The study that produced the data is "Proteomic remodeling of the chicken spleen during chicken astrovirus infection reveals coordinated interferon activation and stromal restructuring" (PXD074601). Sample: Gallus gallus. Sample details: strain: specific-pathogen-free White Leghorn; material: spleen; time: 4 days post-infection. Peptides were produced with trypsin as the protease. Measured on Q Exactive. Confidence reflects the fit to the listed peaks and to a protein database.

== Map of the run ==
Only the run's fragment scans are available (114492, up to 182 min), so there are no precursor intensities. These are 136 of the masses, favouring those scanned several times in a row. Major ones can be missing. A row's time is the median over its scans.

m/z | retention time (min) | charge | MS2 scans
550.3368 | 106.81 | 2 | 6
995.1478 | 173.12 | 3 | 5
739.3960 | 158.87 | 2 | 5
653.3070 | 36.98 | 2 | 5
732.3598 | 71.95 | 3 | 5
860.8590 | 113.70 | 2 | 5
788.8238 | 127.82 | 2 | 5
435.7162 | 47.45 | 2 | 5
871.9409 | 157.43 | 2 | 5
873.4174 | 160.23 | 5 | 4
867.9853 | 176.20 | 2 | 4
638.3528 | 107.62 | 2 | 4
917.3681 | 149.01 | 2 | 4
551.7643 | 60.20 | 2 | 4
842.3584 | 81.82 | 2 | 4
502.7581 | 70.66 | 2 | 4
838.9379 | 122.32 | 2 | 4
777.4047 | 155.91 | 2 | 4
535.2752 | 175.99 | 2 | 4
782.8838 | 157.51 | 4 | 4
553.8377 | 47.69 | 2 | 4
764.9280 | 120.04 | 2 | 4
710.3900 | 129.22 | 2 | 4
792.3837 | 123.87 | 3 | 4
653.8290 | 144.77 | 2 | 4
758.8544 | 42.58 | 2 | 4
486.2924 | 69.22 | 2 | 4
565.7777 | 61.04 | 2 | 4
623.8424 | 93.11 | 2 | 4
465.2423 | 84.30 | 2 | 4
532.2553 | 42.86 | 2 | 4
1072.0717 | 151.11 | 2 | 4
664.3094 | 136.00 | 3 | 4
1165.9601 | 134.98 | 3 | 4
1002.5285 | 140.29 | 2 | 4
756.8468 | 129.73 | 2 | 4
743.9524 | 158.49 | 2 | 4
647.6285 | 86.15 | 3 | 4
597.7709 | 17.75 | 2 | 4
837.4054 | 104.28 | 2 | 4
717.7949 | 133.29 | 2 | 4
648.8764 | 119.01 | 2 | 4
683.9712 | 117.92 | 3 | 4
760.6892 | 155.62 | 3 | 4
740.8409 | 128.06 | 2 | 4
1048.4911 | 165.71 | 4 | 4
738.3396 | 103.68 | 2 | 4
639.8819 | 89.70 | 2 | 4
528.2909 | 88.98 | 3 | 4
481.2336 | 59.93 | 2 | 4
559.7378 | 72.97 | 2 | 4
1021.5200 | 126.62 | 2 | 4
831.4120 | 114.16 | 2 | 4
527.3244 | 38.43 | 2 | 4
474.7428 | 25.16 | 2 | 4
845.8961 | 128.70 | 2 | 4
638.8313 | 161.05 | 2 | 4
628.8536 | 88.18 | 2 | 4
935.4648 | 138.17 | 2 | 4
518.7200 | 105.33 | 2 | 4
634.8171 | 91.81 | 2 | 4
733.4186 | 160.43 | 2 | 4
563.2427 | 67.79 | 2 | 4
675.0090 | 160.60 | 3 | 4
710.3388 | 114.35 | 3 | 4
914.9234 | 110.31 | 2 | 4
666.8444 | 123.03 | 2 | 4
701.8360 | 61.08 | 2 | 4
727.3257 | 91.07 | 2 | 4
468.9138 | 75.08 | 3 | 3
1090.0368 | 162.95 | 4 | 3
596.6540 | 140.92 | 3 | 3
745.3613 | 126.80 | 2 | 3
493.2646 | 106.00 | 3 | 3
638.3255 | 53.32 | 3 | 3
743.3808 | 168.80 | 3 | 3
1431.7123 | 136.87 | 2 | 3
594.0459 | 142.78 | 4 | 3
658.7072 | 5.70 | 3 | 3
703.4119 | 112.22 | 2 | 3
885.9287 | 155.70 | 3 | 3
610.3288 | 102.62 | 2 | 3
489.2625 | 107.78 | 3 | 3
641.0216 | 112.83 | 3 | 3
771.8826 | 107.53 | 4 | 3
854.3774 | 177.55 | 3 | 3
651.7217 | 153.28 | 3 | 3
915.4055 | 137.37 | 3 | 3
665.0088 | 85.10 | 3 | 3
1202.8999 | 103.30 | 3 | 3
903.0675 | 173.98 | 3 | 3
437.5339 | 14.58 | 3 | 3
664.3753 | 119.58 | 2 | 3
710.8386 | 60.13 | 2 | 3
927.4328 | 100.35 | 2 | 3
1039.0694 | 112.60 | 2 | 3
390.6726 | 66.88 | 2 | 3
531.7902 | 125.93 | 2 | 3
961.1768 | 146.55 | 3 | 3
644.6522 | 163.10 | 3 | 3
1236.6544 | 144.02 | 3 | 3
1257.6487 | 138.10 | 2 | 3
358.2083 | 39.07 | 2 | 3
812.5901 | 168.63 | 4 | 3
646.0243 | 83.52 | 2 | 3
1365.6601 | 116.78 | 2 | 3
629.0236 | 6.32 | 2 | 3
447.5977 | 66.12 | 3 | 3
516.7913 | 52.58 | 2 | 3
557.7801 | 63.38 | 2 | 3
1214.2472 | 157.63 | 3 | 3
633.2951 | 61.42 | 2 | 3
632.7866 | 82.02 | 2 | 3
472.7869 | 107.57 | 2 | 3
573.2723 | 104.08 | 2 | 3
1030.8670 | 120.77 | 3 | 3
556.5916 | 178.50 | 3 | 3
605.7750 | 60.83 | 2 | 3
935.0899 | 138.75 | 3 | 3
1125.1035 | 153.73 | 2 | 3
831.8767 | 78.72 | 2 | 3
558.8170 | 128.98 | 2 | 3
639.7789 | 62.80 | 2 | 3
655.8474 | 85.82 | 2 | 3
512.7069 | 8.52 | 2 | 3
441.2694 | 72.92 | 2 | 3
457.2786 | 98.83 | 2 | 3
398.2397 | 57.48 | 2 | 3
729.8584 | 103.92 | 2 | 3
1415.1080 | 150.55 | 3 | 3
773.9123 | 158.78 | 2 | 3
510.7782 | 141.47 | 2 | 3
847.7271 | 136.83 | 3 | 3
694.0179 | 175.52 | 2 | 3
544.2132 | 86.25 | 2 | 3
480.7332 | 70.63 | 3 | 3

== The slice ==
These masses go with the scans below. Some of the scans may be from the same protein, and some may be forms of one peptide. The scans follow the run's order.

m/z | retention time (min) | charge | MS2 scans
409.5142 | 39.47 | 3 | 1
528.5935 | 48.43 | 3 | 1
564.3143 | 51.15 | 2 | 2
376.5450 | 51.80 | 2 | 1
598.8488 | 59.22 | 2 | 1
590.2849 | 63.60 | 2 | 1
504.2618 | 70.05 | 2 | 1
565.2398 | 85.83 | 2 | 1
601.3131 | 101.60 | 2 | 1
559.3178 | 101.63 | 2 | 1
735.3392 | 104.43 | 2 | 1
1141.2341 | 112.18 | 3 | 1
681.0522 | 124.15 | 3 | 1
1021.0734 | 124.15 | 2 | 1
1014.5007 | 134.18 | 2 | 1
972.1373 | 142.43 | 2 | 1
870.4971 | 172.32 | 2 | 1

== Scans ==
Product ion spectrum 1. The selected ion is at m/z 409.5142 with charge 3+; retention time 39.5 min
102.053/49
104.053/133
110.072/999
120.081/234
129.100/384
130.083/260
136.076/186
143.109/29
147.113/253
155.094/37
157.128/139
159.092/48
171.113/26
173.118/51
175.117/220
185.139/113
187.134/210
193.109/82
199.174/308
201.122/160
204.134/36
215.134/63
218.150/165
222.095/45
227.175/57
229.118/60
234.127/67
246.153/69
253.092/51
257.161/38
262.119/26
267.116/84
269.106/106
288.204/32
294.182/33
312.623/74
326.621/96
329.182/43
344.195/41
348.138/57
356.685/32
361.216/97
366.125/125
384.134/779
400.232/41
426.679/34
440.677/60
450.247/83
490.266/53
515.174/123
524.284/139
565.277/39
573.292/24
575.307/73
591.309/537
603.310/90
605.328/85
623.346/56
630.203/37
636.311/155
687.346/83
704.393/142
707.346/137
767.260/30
Annotated peaks:
  147.11 y1 +K
  218.15 y2 +A
  575.31 y5 +DLE
  356.69 y6^2+ +H
  269.11 b2 +HM
  384.13 b3 +D
  515.17 b4 +M
  326.62 b5^2+ +H
  767.26 b6 +D
  440.68 b7^2+ +L
  201.12 y2-NH3
  329.18 y3-H2O
  366.13 b3-H2O
  104.05 imm(M)
  110.07 imm(H)
Rank 1: HMDMHDLEAK [99%]
From: 2-amino-3-ketobutyrate coenzyme A ligase, mitochondrial (GCAT, A0A8V0YA85)

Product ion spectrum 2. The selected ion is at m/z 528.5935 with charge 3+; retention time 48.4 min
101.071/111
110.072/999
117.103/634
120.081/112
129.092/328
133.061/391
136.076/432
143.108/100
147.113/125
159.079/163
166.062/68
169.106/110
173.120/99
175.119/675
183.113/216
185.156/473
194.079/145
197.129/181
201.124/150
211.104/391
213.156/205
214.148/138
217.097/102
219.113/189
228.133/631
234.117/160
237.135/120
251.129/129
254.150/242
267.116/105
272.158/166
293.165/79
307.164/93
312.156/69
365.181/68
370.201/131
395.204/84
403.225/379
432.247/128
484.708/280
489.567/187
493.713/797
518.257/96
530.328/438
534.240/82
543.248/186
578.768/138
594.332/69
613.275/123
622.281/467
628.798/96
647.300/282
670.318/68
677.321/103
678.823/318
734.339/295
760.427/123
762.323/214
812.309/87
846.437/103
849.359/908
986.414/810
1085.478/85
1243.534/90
Annotated peaks:
  175.12 y1 +R
  403.23 y3 +ID
  518.26 y4 +D
  647.30 y5 +E
  762.32 y6 +D
  849.36 y7 +S
  986.41 y8 +H
  493.71 y8^2+
  1085.48 y9 +V
  543.25 y9^2+
  578.77 y10^2+ +A
  622.28 y11^2+ +S
  678.82 y12^2+ +I
  228.13 b2 +VQ
  484.71 y8-H2O^2+
  534.24 y9-H2O^2+
  613.28 y11-H2O^2+
  670.32 y12-NH3^2+
  734.34 y13-NH3^2+
  211.10 b2-NH3
  183.11 int IS-H2O
  201.12 int IS
  237.14 int VH
  254.15 int ISA-H2O
  272.16 int ISA
  395.20 int SAVH
  101.07 imm(Q)
  110.07 imm(H)
Rank 1: VQISAVHSDEDIDR [99%]
From: 2-amino-3-ketobutyrate coenzyme A ligase, mitochondrial (GCAT, A0A8V0YA85)

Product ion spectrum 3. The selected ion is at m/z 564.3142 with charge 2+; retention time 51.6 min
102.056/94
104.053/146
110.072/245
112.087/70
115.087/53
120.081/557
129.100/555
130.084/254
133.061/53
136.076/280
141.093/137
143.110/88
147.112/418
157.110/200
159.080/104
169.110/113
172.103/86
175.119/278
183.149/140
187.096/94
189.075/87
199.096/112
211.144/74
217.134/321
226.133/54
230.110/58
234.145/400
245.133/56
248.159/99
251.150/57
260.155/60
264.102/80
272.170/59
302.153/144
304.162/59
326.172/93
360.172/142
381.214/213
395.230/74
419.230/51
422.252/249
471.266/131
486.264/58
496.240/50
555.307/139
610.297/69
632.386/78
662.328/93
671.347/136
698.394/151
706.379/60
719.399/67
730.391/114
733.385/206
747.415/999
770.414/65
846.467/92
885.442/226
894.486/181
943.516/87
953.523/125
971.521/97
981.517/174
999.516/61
Annotated peaks:
  147.11 y1 +K
  234.15 y2 +S
  381.21 y3 +F
  496.24 y4 +D
  706.38 y6 +PI
  971.52 y9 +PPA
  486.26 y9^2+
  422.25 b4
  260.16 b5^2+ +P
  632.39 b6 +I
  747.42 b7 +D
  894.49 b8 +F
  981.52 b9 +S
  130.08 y1-NH3
  251.15 b5-H2O^2+
  730.39 b7-NH3
  953.52 a9
  555.31 precursor-H2O^2+
  183.15 int PI-CO
  211.14 int PI
  326.17 int PID
  112.09 imm(R-NH3)
  120.08 imm(F)
Rank 1: RPPAPIDFSK [99%]
From: LRP chaperone MESD (mesd, Q5ZKK4)

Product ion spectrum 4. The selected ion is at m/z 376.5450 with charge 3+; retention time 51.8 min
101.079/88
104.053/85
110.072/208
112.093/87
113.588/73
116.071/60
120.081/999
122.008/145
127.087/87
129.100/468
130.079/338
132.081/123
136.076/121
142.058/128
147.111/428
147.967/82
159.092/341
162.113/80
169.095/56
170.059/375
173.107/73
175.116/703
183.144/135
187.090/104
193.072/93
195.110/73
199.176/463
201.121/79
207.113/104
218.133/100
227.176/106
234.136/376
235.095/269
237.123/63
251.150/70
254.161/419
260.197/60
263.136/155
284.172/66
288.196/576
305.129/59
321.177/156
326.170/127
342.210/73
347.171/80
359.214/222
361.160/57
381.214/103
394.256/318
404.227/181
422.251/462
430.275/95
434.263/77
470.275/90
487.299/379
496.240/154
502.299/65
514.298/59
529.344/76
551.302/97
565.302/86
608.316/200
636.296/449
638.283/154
Same neutral mass as scan 3, at another charge and at about the same time. The peaks in common include scan 3's b4, y1, y3 and y4.
Annotated peaks:
  147.11 y1 +K
  381.21 y3 +FS
  496.24 y4 +D
  254.16 b2 +RP
  422.25 b4 +PA
  251.15 b5-H2O^2+
  394.26 a4
  326.17 int PID
  120.08 imm(F)
Rank 1: RPPAPIDFSK [95%]
From: LRP chaperone MESD (mesd, Q5ZKK4)

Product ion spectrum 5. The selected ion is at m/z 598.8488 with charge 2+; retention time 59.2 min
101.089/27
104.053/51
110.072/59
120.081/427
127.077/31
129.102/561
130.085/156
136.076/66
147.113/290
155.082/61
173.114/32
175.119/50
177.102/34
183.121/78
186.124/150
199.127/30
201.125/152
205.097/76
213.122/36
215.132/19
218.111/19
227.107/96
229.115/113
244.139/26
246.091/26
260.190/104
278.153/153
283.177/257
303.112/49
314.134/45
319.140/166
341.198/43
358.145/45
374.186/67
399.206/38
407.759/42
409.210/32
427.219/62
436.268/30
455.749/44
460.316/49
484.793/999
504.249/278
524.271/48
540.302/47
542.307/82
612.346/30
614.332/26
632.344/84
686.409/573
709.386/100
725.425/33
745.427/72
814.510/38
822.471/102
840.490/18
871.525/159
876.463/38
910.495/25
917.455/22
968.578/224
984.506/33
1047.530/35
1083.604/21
Annotated peaks:
  147.11 y1 +K
  460.32 y4 +SIL
  686.41 y6 +PE
  814.51 y7 +K
  407.76 y7^2+
  871.53 y8 +G
  436.27 y8^2+
  968.58 y9 +P
  484.79 y9^2+
  1083.60 y10 +D
  542.31 y10^2+
  229.12 b2 +ID
  129.10 y1-H2O
  130.09 y1-NH3
  201.13 a2
  155.08 int PG
  186.12 int GK
  283.18 int PGK
  314.13 int PES
  427.22 int PESI
  540.30 int PESIL
Rank 1: IDPGKPESILK [99%]
From: LRP chaperone MESD (mesd, Q5ZKK4)
Another precursor seems to contribute: FGNMLKPEMK, 2+, precursor 597.80. Ions: b2 205.10, y2 278.15, b3 319.14, y4 504.25, y5 632.34, y6 745.43, y7 876.46, b8 917.46, y9 1047.53

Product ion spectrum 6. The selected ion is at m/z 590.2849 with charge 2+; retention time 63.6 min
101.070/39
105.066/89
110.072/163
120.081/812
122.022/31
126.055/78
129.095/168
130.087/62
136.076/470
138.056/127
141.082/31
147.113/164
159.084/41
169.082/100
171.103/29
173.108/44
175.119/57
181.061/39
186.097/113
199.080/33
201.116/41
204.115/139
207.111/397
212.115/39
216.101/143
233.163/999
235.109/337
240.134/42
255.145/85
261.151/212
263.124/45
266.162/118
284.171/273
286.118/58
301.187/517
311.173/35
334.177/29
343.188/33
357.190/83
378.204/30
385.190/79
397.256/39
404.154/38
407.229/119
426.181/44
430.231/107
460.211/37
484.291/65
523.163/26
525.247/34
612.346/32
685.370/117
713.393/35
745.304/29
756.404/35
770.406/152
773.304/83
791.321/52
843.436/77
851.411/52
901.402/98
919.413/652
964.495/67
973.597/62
Annotated peaks:
  147.11 y1 +K
  284.17 y2 +H
  397.26 y3 +I
  484.29 y4 +S
  612.35 y5 +Q
  713.39 y6 +T
  919.41 y8 +C[Methylthio]G
  460.21 y8^2+
  130.09 y1-NH3
  266.16 y2-H2O
  901.40 y8-H2O
  233.16 a2
  430.23 int TQSI
  101.07 imm(Q)
  110.07 imm(H)
  120.08 imm(F)
Rank 1: FIC[Methylthio]GTQSIHK [99%]
From: 2-amino-3-ketobutyrate coenzyme A ligase, mitochondrial (GCAT, A0A8V0YA85)

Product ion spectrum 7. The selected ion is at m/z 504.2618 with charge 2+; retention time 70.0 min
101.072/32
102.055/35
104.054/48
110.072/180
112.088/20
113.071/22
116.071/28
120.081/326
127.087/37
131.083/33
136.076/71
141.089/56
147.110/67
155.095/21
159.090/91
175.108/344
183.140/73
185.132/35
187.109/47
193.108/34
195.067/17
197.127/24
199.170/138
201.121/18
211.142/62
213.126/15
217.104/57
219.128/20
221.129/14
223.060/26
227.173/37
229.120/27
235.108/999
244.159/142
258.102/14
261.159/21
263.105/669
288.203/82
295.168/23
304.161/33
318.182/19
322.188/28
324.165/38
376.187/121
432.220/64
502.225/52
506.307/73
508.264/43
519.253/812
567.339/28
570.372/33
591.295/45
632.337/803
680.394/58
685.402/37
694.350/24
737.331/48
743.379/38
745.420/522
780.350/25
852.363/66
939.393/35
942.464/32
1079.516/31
Annotated peaks:
  304.16 y2 +ER
  432.22 y3 +Q
  519.25 y4 +S
  632.34 y5 +I
  745.42 y6 +L
  263.11 b2 +DF
  376.19 b3 +L
  502.23 y4-NH3
  235.11 a2
  227.17 int LI
  261.16 int FL
  101.07 imm(Q)
  102.06 imm(E)
  112.09 imm(R-NH3)
  120.08 imm(F)
Rank 1: DFLISQER [99%]
From: LRP chaperone MESD (mesd, Q5ZKK4)

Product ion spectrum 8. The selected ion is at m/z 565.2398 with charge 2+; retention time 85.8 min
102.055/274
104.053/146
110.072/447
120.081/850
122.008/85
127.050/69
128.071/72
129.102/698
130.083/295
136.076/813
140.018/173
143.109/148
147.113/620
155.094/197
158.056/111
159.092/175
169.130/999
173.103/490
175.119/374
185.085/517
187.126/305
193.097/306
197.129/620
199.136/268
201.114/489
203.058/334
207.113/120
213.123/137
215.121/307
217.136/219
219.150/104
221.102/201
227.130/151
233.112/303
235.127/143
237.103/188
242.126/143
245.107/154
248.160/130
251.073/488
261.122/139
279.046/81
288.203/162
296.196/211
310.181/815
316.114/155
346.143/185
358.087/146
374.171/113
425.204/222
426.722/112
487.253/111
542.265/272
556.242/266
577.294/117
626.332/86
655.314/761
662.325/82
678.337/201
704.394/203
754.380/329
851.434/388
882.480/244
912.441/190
Annotated peaks:
  147.11 y1 +K
  425.20 y3 +DY
  556.24 y4 +M
  655.31 y5 +V
  754.38 y6 +V
  851.43 y7 +P
  279.05 b2 +EC[Methylthio]
  129.10 y1-H2O
  358.09 b3-H2O
  102.06 a1
  296.20 int PVV
  346.14 int VMD
  542.27 int PVVMD
  104.05 imm(M)
  136.08 imm(Y)
Rank 1: EC[Methylthio]PVVMDYK [99%]
From: Phosphoserine aminotransferase (PSAT1, A0A8V0YSF7)

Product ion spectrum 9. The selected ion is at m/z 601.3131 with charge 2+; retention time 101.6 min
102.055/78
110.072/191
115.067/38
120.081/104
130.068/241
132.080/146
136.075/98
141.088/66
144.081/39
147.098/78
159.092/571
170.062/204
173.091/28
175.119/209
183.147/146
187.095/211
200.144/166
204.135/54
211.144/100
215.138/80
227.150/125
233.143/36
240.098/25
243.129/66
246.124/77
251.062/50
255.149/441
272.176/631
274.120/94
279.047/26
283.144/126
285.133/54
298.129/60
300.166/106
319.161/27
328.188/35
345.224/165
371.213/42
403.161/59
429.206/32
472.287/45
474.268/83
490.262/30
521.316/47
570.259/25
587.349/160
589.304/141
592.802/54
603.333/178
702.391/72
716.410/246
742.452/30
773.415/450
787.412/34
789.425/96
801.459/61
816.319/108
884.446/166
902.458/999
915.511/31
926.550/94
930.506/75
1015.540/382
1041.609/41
Annotated peaks:
  175.12 y1 +R
  345.22 y3 +GI
  474.27 y4 +E
  587.35 y5 +L
  773.42 y7 +GE
  902.46 y8 +E
  1015.54 y9 +L
  300.17 b2 +WL
  884.45 y8-H2O
  272.18 a2
  592.80 precursor-NH3^2+
  102.06 imm(E)
  159.09 imm(W)
Rank 1: WLEGELEGIR [99%]
From: 2-amino-3-ketobutyrate coenzyme A ligase, mitochondrial (GCAT, A0A8V0YA85)

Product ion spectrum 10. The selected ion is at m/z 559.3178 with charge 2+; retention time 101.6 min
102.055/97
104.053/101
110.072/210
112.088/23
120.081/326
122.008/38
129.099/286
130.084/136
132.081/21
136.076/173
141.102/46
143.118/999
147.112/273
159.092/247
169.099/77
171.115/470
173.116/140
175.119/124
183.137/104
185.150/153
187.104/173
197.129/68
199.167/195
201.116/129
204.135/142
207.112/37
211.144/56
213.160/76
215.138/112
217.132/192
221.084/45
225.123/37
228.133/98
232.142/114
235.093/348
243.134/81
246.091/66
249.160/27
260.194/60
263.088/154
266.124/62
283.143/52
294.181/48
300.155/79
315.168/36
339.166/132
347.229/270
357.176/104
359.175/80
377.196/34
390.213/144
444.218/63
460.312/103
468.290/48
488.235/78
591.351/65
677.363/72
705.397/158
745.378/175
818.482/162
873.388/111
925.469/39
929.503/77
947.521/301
Annotated peaks:
  147.11 y1 +K
  260.19 y2 +L
  347.23 y3 +S
  460.31 y4 +I
  591.35 y5 +M
  705.40 y6 +N
  818.48 y7 +L
  947.52 y8 +E
  171.12 b2 +AV
  300.16 b3 +E
  929.50 y8-H2O
  143.12 a2
  339.17 int ELN-H2O
  357.18 int ELN
  359.18 int LNM
  102.06 imm(E)
  104.05 imm(M)
Rank 1: AVELNMISLK [99%]
From: Phosphoserine aminotransferase (PSAT1, A0A8V0YSF7)

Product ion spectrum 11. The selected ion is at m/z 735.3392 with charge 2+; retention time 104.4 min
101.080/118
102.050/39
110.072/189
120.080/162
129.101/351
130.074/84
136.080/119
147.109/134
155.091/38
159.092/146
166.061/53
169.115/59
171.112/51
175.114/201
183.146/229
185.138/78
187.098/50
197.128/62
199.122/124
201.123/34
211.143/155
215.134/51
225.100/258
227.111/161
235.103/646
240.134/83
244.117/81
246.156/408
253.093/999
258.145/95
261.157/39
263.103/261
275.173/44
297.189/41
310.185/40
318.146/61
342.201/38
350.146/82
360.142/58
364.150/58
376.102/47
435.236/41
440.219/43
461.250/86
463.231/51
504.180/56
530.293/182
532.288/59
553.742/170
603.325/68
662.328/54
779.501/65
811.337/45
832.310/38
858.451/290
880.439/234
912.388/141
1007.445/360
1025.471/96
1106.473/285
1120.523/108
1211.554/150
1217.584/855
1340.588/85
Annotated peaks:
  246.16 y2 +AR
  662.33 y6
  858.45 y8 +PV
  1007.45 y9 +C[Methylthio]
  1120.52 y10 +I
  1217.58 y11 +P
  253.09 b2 +DH
  350.15 b3 +P
  463.23 b4 +I
  225.10 a2
  435.24 a4
  360.14 int PIC[Methylthio]
  110.07 imm(H)
Rank 1: DHPIC[Methylthio]PVMLGDAR [99%]
From: 2-amino-3-ketobutyrate coenzyme A ligase, mitochondrial (GCAT, A0A8V0YA85)
Another precursor seems to contribute: DFTPEC[Methylthio]QAAWQK, 2+, precursor 735.31. Ions: b2 263.10, y2 275.17, b3 364.15, y3 461.25, y4 532.29, y5 603.33, y9 1106.47

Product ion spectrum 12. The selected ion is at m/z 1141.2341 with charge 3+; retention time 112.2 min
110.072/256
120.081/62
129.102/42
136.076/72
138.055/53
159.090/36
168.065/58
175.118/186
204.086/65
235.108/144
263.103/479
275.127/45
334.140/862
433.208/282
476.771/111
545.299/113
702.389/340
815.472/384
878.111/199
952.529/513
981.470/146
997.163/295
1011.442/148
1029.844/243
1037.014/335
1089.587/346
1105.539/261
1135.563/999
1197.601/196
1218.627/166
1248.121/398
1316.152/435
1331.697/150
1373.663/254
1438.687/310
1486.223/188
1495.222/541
Annotated peaks:
  175.12 y1 +R
  702.39 y6
  815.47 y7 +L
  952.53 y8 +H
  476.77 y8^2+
  1089.59 y9 +H
  545.30 y9^2+
  1218.63 y10 +E
  1331.70 y11 +I
  1037.01 y17^2+
  1105.54 y18^2+ +H
  1197.60 y20^2+ +LA
  1248.12 y21^2+ +T
  1438.69 y24^2+ +EDH
  1495.22 y25^2+ +L
  263.10 b2 +DF
  334.14 b3 +A
  433.21 b4 +V
  981.47 b17^2+
  1486.22 y25-H2O^2+
  235.11 a2
  1135.56 precursor-NH3^3+
  110.07 imm(H)
  120.08 imm(F)
Rank 1: DFAVLEDHTLAHNLQEQEIEHHLATNIQR [99%]
From: Coiled-coil domain-containing protein 50 (CCDC50, Q5ZM86)

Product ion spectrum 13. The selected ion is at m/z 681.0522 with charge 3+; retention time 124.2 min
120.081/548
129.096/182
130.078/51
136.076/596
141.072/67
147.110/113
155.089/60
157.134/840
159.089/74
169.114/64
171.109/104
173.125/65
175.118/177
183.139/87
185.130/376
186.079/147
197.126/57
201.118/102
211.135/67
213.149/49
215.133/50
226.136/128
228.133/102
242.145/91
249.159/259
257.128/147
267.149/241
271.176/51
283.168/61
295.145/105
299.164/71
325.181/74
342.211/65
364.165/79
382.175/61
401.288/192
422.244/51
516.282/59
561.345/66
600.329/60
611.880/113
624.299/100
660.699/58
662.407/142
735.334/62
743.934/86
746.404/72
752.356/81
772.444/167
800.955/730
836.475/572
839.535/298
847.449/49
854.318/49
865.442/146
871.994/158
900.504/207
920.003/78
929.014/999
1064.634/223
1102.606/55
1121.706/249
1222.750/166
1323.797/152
Annotated peaks:
  175.12 y1 +R
  401.29 y3 +LL
  839.54 y7
  1121.71 y10 +GPK
  1222.75 y11 +T
  611.88 y11^2+
  1323.80 y12 +T
  662.41 y12^2+
  743.93 y13^2+ +Y
  772.44 y14^2+ +G
  800.96 y15^2+ +G
  836.48 y16^2+ +A
  871.99 y17^2+ +A
  900.50 y18^2+ +G
  929.01 y19^2+ +G
  185.13 b2 +AL
  271.18 y2-NH3
  920.00 y19-H2O^2+
  157.13 a2
  228.13 int LGG
  136.08 imm(Y)
Rank 1: ALGGAAGGYTTGPKPLIDLLR [99%]
From: 2-amino-3-ketobutyrate coenzyme A ligase, mitochondrial (GCAT, A0A8V0YA85)

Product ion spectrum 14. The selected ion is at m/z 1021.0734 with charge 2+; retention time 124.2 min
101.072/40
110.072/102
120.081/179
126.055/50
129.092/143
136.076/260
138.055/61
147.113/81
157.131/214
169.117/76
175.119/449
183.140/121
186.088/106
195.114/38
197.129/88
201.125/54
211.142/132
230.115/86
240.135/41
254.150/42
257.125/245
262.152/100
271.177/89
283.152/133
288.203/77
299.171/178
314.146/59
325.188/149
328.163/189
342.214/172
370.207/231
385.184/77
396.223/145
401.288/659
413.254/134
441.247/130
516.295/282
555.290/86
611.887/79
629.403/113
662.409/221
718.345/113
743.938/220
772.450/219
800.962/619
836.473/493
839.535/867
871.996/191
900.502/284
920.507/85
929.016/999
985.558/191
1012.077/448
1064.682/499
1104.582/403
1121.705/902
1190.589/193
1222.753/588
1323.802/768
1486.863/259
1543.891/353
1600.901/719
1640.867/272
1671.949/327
The same neutral mass as scan 13, in a different charge state and at about the same time. The peaks in common include scan 13's y12^2+, y13^2+, y14^2+, y15^2+, y16^2+, y17^2+, y18^2+ and y19^2+.
Annotated peaks:
  175.12 y1 +R
  288.20 y2 +L
  401.29 y3 +L
  629.40 y5 +ID
  839.54 y7 +PL
  1064.68 y9 +PK
  1121.71 y10 +G
  1222.75 y11 +T
  611.89 y11^2+
  1323.80 y12 +T
  662.41 y12^2+
  1486.86 y13 +Y
  743.94 y13^2+
  1543.89 y14 +G
  772.45 y14^2+
  1600.90 y15 +G
  800.96 y15^2+
  1671.95 y16 +A
  836.47 y16^2+
  872.00 y17^2+ +A
  900.50 y18^2+ +G
  929.02 y19^2+ +G
  985.56 y20^2+ +L
  299.17 b4
  370.21 b5 +A
  441.25 b6 +A
  555.29 b8 +GG
  718.35 b9 +Y
  1640.87 b18
  271.18 y2-NH3
  920.51 y19-NH3^2+
  157.13 a2
  342.21 a5
  413.25 a6
  1012.08 precursor-H2O^2+
  186.09 int GGA
  211.14 int PL
  257.13 int GGAA
  136.08 imm(Y)
Rank 1: ALGGAAGGYTTGPKPLIDLLR [99%]
From: 2-amino-3-ketobutyrate coenzyme A ligase, mitochondrial (GCAT, A0A8V0YA85)

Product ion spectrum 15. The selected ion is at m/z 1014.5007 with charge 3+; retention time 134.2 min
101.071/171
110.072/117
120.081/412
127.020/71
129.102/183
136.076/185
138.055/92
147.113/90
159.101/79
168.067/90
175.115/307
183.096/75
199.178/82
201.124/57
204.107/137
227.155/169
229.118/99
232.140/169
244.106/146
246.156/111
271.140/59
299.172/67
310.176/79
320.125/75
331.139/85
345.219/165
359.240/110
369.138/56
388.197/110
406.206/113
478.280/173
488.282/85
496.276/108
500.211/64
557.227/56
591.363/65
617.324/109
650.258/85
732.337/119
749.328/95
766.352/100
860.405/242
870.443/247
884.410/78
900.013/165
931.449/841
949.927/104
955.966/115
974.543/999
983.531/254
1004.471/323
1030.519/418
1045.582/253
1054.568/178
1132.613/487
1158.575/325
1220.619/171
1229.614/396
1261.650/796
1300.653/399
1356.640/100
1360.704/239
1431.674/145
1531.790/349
Annotated peaks:
  246.16 y2 +AR
  359.24 y3 +I
  488.28 y4 +E
  617.32 y5 +E
  860.41 y7 +QD
  931.45 y8 +A
  1030.52 y9 +V
  1158.58 y10 +Q
  1229.61 y11 +A
  1300.65 y12 +A
  1431.67 y13 +M
  870.44 b7
  983.53 b8 +L
  1054.57 b9 +A
  271.14 int AAQ
  299.17 int LAN
  101.07 imm(Q)
Rank 1: KLQEEELLANQADQMAAQVAQDEEIAR [99%]
From: Coiled-coil domain-containing protein 50 (CCDC50, Q5ZM86)

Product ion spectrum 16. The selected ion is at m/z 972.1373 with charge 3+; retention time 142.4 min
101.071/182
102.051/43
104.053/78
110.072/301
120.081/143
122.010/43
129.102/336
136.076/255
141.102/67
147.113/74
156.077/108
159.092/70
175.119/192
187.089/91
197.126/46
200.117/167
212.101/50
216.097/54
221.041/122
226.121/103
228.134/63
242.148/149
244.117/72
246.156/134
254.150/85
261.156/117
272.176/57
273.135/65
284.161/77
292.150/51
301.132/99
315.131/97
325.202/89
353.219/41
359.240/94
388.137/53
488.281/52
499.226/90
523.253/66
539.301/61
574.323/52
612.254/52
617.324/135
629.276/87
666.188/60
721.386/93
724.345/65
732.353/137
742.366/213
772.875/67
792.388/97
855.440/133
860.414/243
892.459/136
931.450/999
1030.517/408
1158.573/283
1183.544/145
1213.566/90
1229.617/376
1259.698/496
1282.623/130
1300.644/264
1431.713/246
Annotated peaks:
  175.12 y1 +R
  246.16 y2 +A
  359.24 y3 +I
  488.28 y4 +E
  617.32 y5 +E
  732.35 y6 +D
  860.41 y7 +Q
  931.45 y8 +A
  1030.52 y9 +V
  1158.57 y10 +Q
  1229.62 y11 +A
  1300.64 y12 +A
  1431.71 y13 +M
  242.15 b2 +LQ
  629.28 b5 +EEE
  742.37 b6 +L
  855.44 b7 +L
  1282.62 y12-H2O
  612.25 b5-NH3
  724.35 b6-H2O
  228.13 int QV
  315.13 int QAD
  388.14 int EEE
  101.07 imm(Q)
  104.05 imm(M)
Rank 1: LQEEELLANQADQMAAQVAQDEEIAR as its M+1 isotope [98%]
From: Coiled-coil domain-containing protein 50 (CCDC50, Q5ZM86)

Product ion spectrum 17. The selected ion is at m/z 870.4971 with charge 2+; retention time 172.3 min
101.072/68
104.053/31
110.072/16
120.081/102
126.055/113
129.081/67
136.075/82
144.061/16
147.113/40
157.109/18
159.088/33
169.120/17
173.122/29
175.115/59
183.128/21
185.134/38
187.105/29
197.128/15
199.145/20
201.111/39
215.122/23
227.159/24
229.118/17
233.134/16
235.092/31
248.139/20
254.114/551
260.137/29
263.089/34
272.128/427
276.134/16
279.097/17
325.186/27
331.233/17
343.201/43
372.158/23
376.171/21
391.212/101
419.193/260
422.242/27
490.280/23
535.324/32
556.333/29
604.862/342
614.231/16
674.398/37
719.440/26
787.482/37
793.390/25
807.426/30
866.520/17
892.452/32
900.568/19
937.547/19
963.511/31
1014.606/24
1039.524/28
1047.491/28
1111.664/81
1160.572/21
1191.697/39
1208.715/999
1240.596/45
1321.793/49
Annotated peaks: none made
Rank 1: unassigned

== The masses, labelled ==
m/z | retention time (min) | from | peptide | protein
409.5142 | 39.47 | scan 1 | HMDMHDLEAK | GCAT
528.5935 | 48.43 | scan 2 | VQISAVHSDEDIDR | GCAT
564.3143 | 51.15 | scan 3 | RPPAPIDFSK | mesd
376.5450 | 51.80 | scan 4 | RPPAPIDFSK | mesd
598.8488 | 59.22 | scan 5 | IDPGKPESILK | mesd
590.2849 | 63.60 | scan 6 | FIC[Methylthio]GTQSIHK | GCAT
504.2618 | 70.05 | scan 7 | DFLISQER | mesd
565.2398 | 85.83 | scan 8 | EC[Methylthio]PVVMDYK | PSAT1
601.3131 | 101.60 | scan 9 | WLEGELEGIR | GCAT
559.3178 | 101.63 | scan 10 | AVELNMISLK | PSAT1
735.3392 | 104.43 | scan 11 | DHPIC[Methylthio]PVMLGDAR | GCAT
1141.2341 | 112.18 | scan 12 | DFAVLEDHTLAHNLQEQEIEHHLATNIQR | CCDC50
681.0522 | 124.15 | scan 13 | ALGGAAGGYTTGPKPLIDLLR | GCAT
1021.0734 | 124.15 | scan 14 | ALGGAAGGYTTGPKPLIDLLR | GCAT
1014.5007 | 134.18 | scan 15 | KLQEEELLANQADQMAAQVAQDEEIAR | CCDC50
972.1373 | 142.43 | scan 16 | LQEEELLANQADQMAAQVAQDEEIAR as its M+1 isotope | CCDC50
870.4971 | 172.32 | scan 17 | not assigned | -

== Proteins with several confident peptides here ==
- Scans 1, 2, 6, 9, 11, 13 and 14: 6 peptides of 2-amino-3-ketobutyrate coenzyme A ligase, mitochondrial (GCAT, A0A8V0YA85). These scans cover residues 30-39, 104-113, 178-187, 266-286, 345-357 and 390-403 of its 419 residues.
- Scans 3, 4, 5 and 7: 3 peptides of LRP chaperone MESD (mesd, Q5ZKK4). These scans cover residues 70-90 and 156-163 of its 220 residues.
- Scans 8 and 10: 2 peptides of Phosphoserine aminotransferase (PSAT1, A0A8V0YSF7). These scans cover residues 308-316 and 409-418 of its 455 residues.
- Scans 12, 15 and 16: 3 peptides of Coiled-coil domain-containing protein 50 (CCDC50, Q5ZM86). These scans cover residues 20-48 and 179-205 of its 301 residues.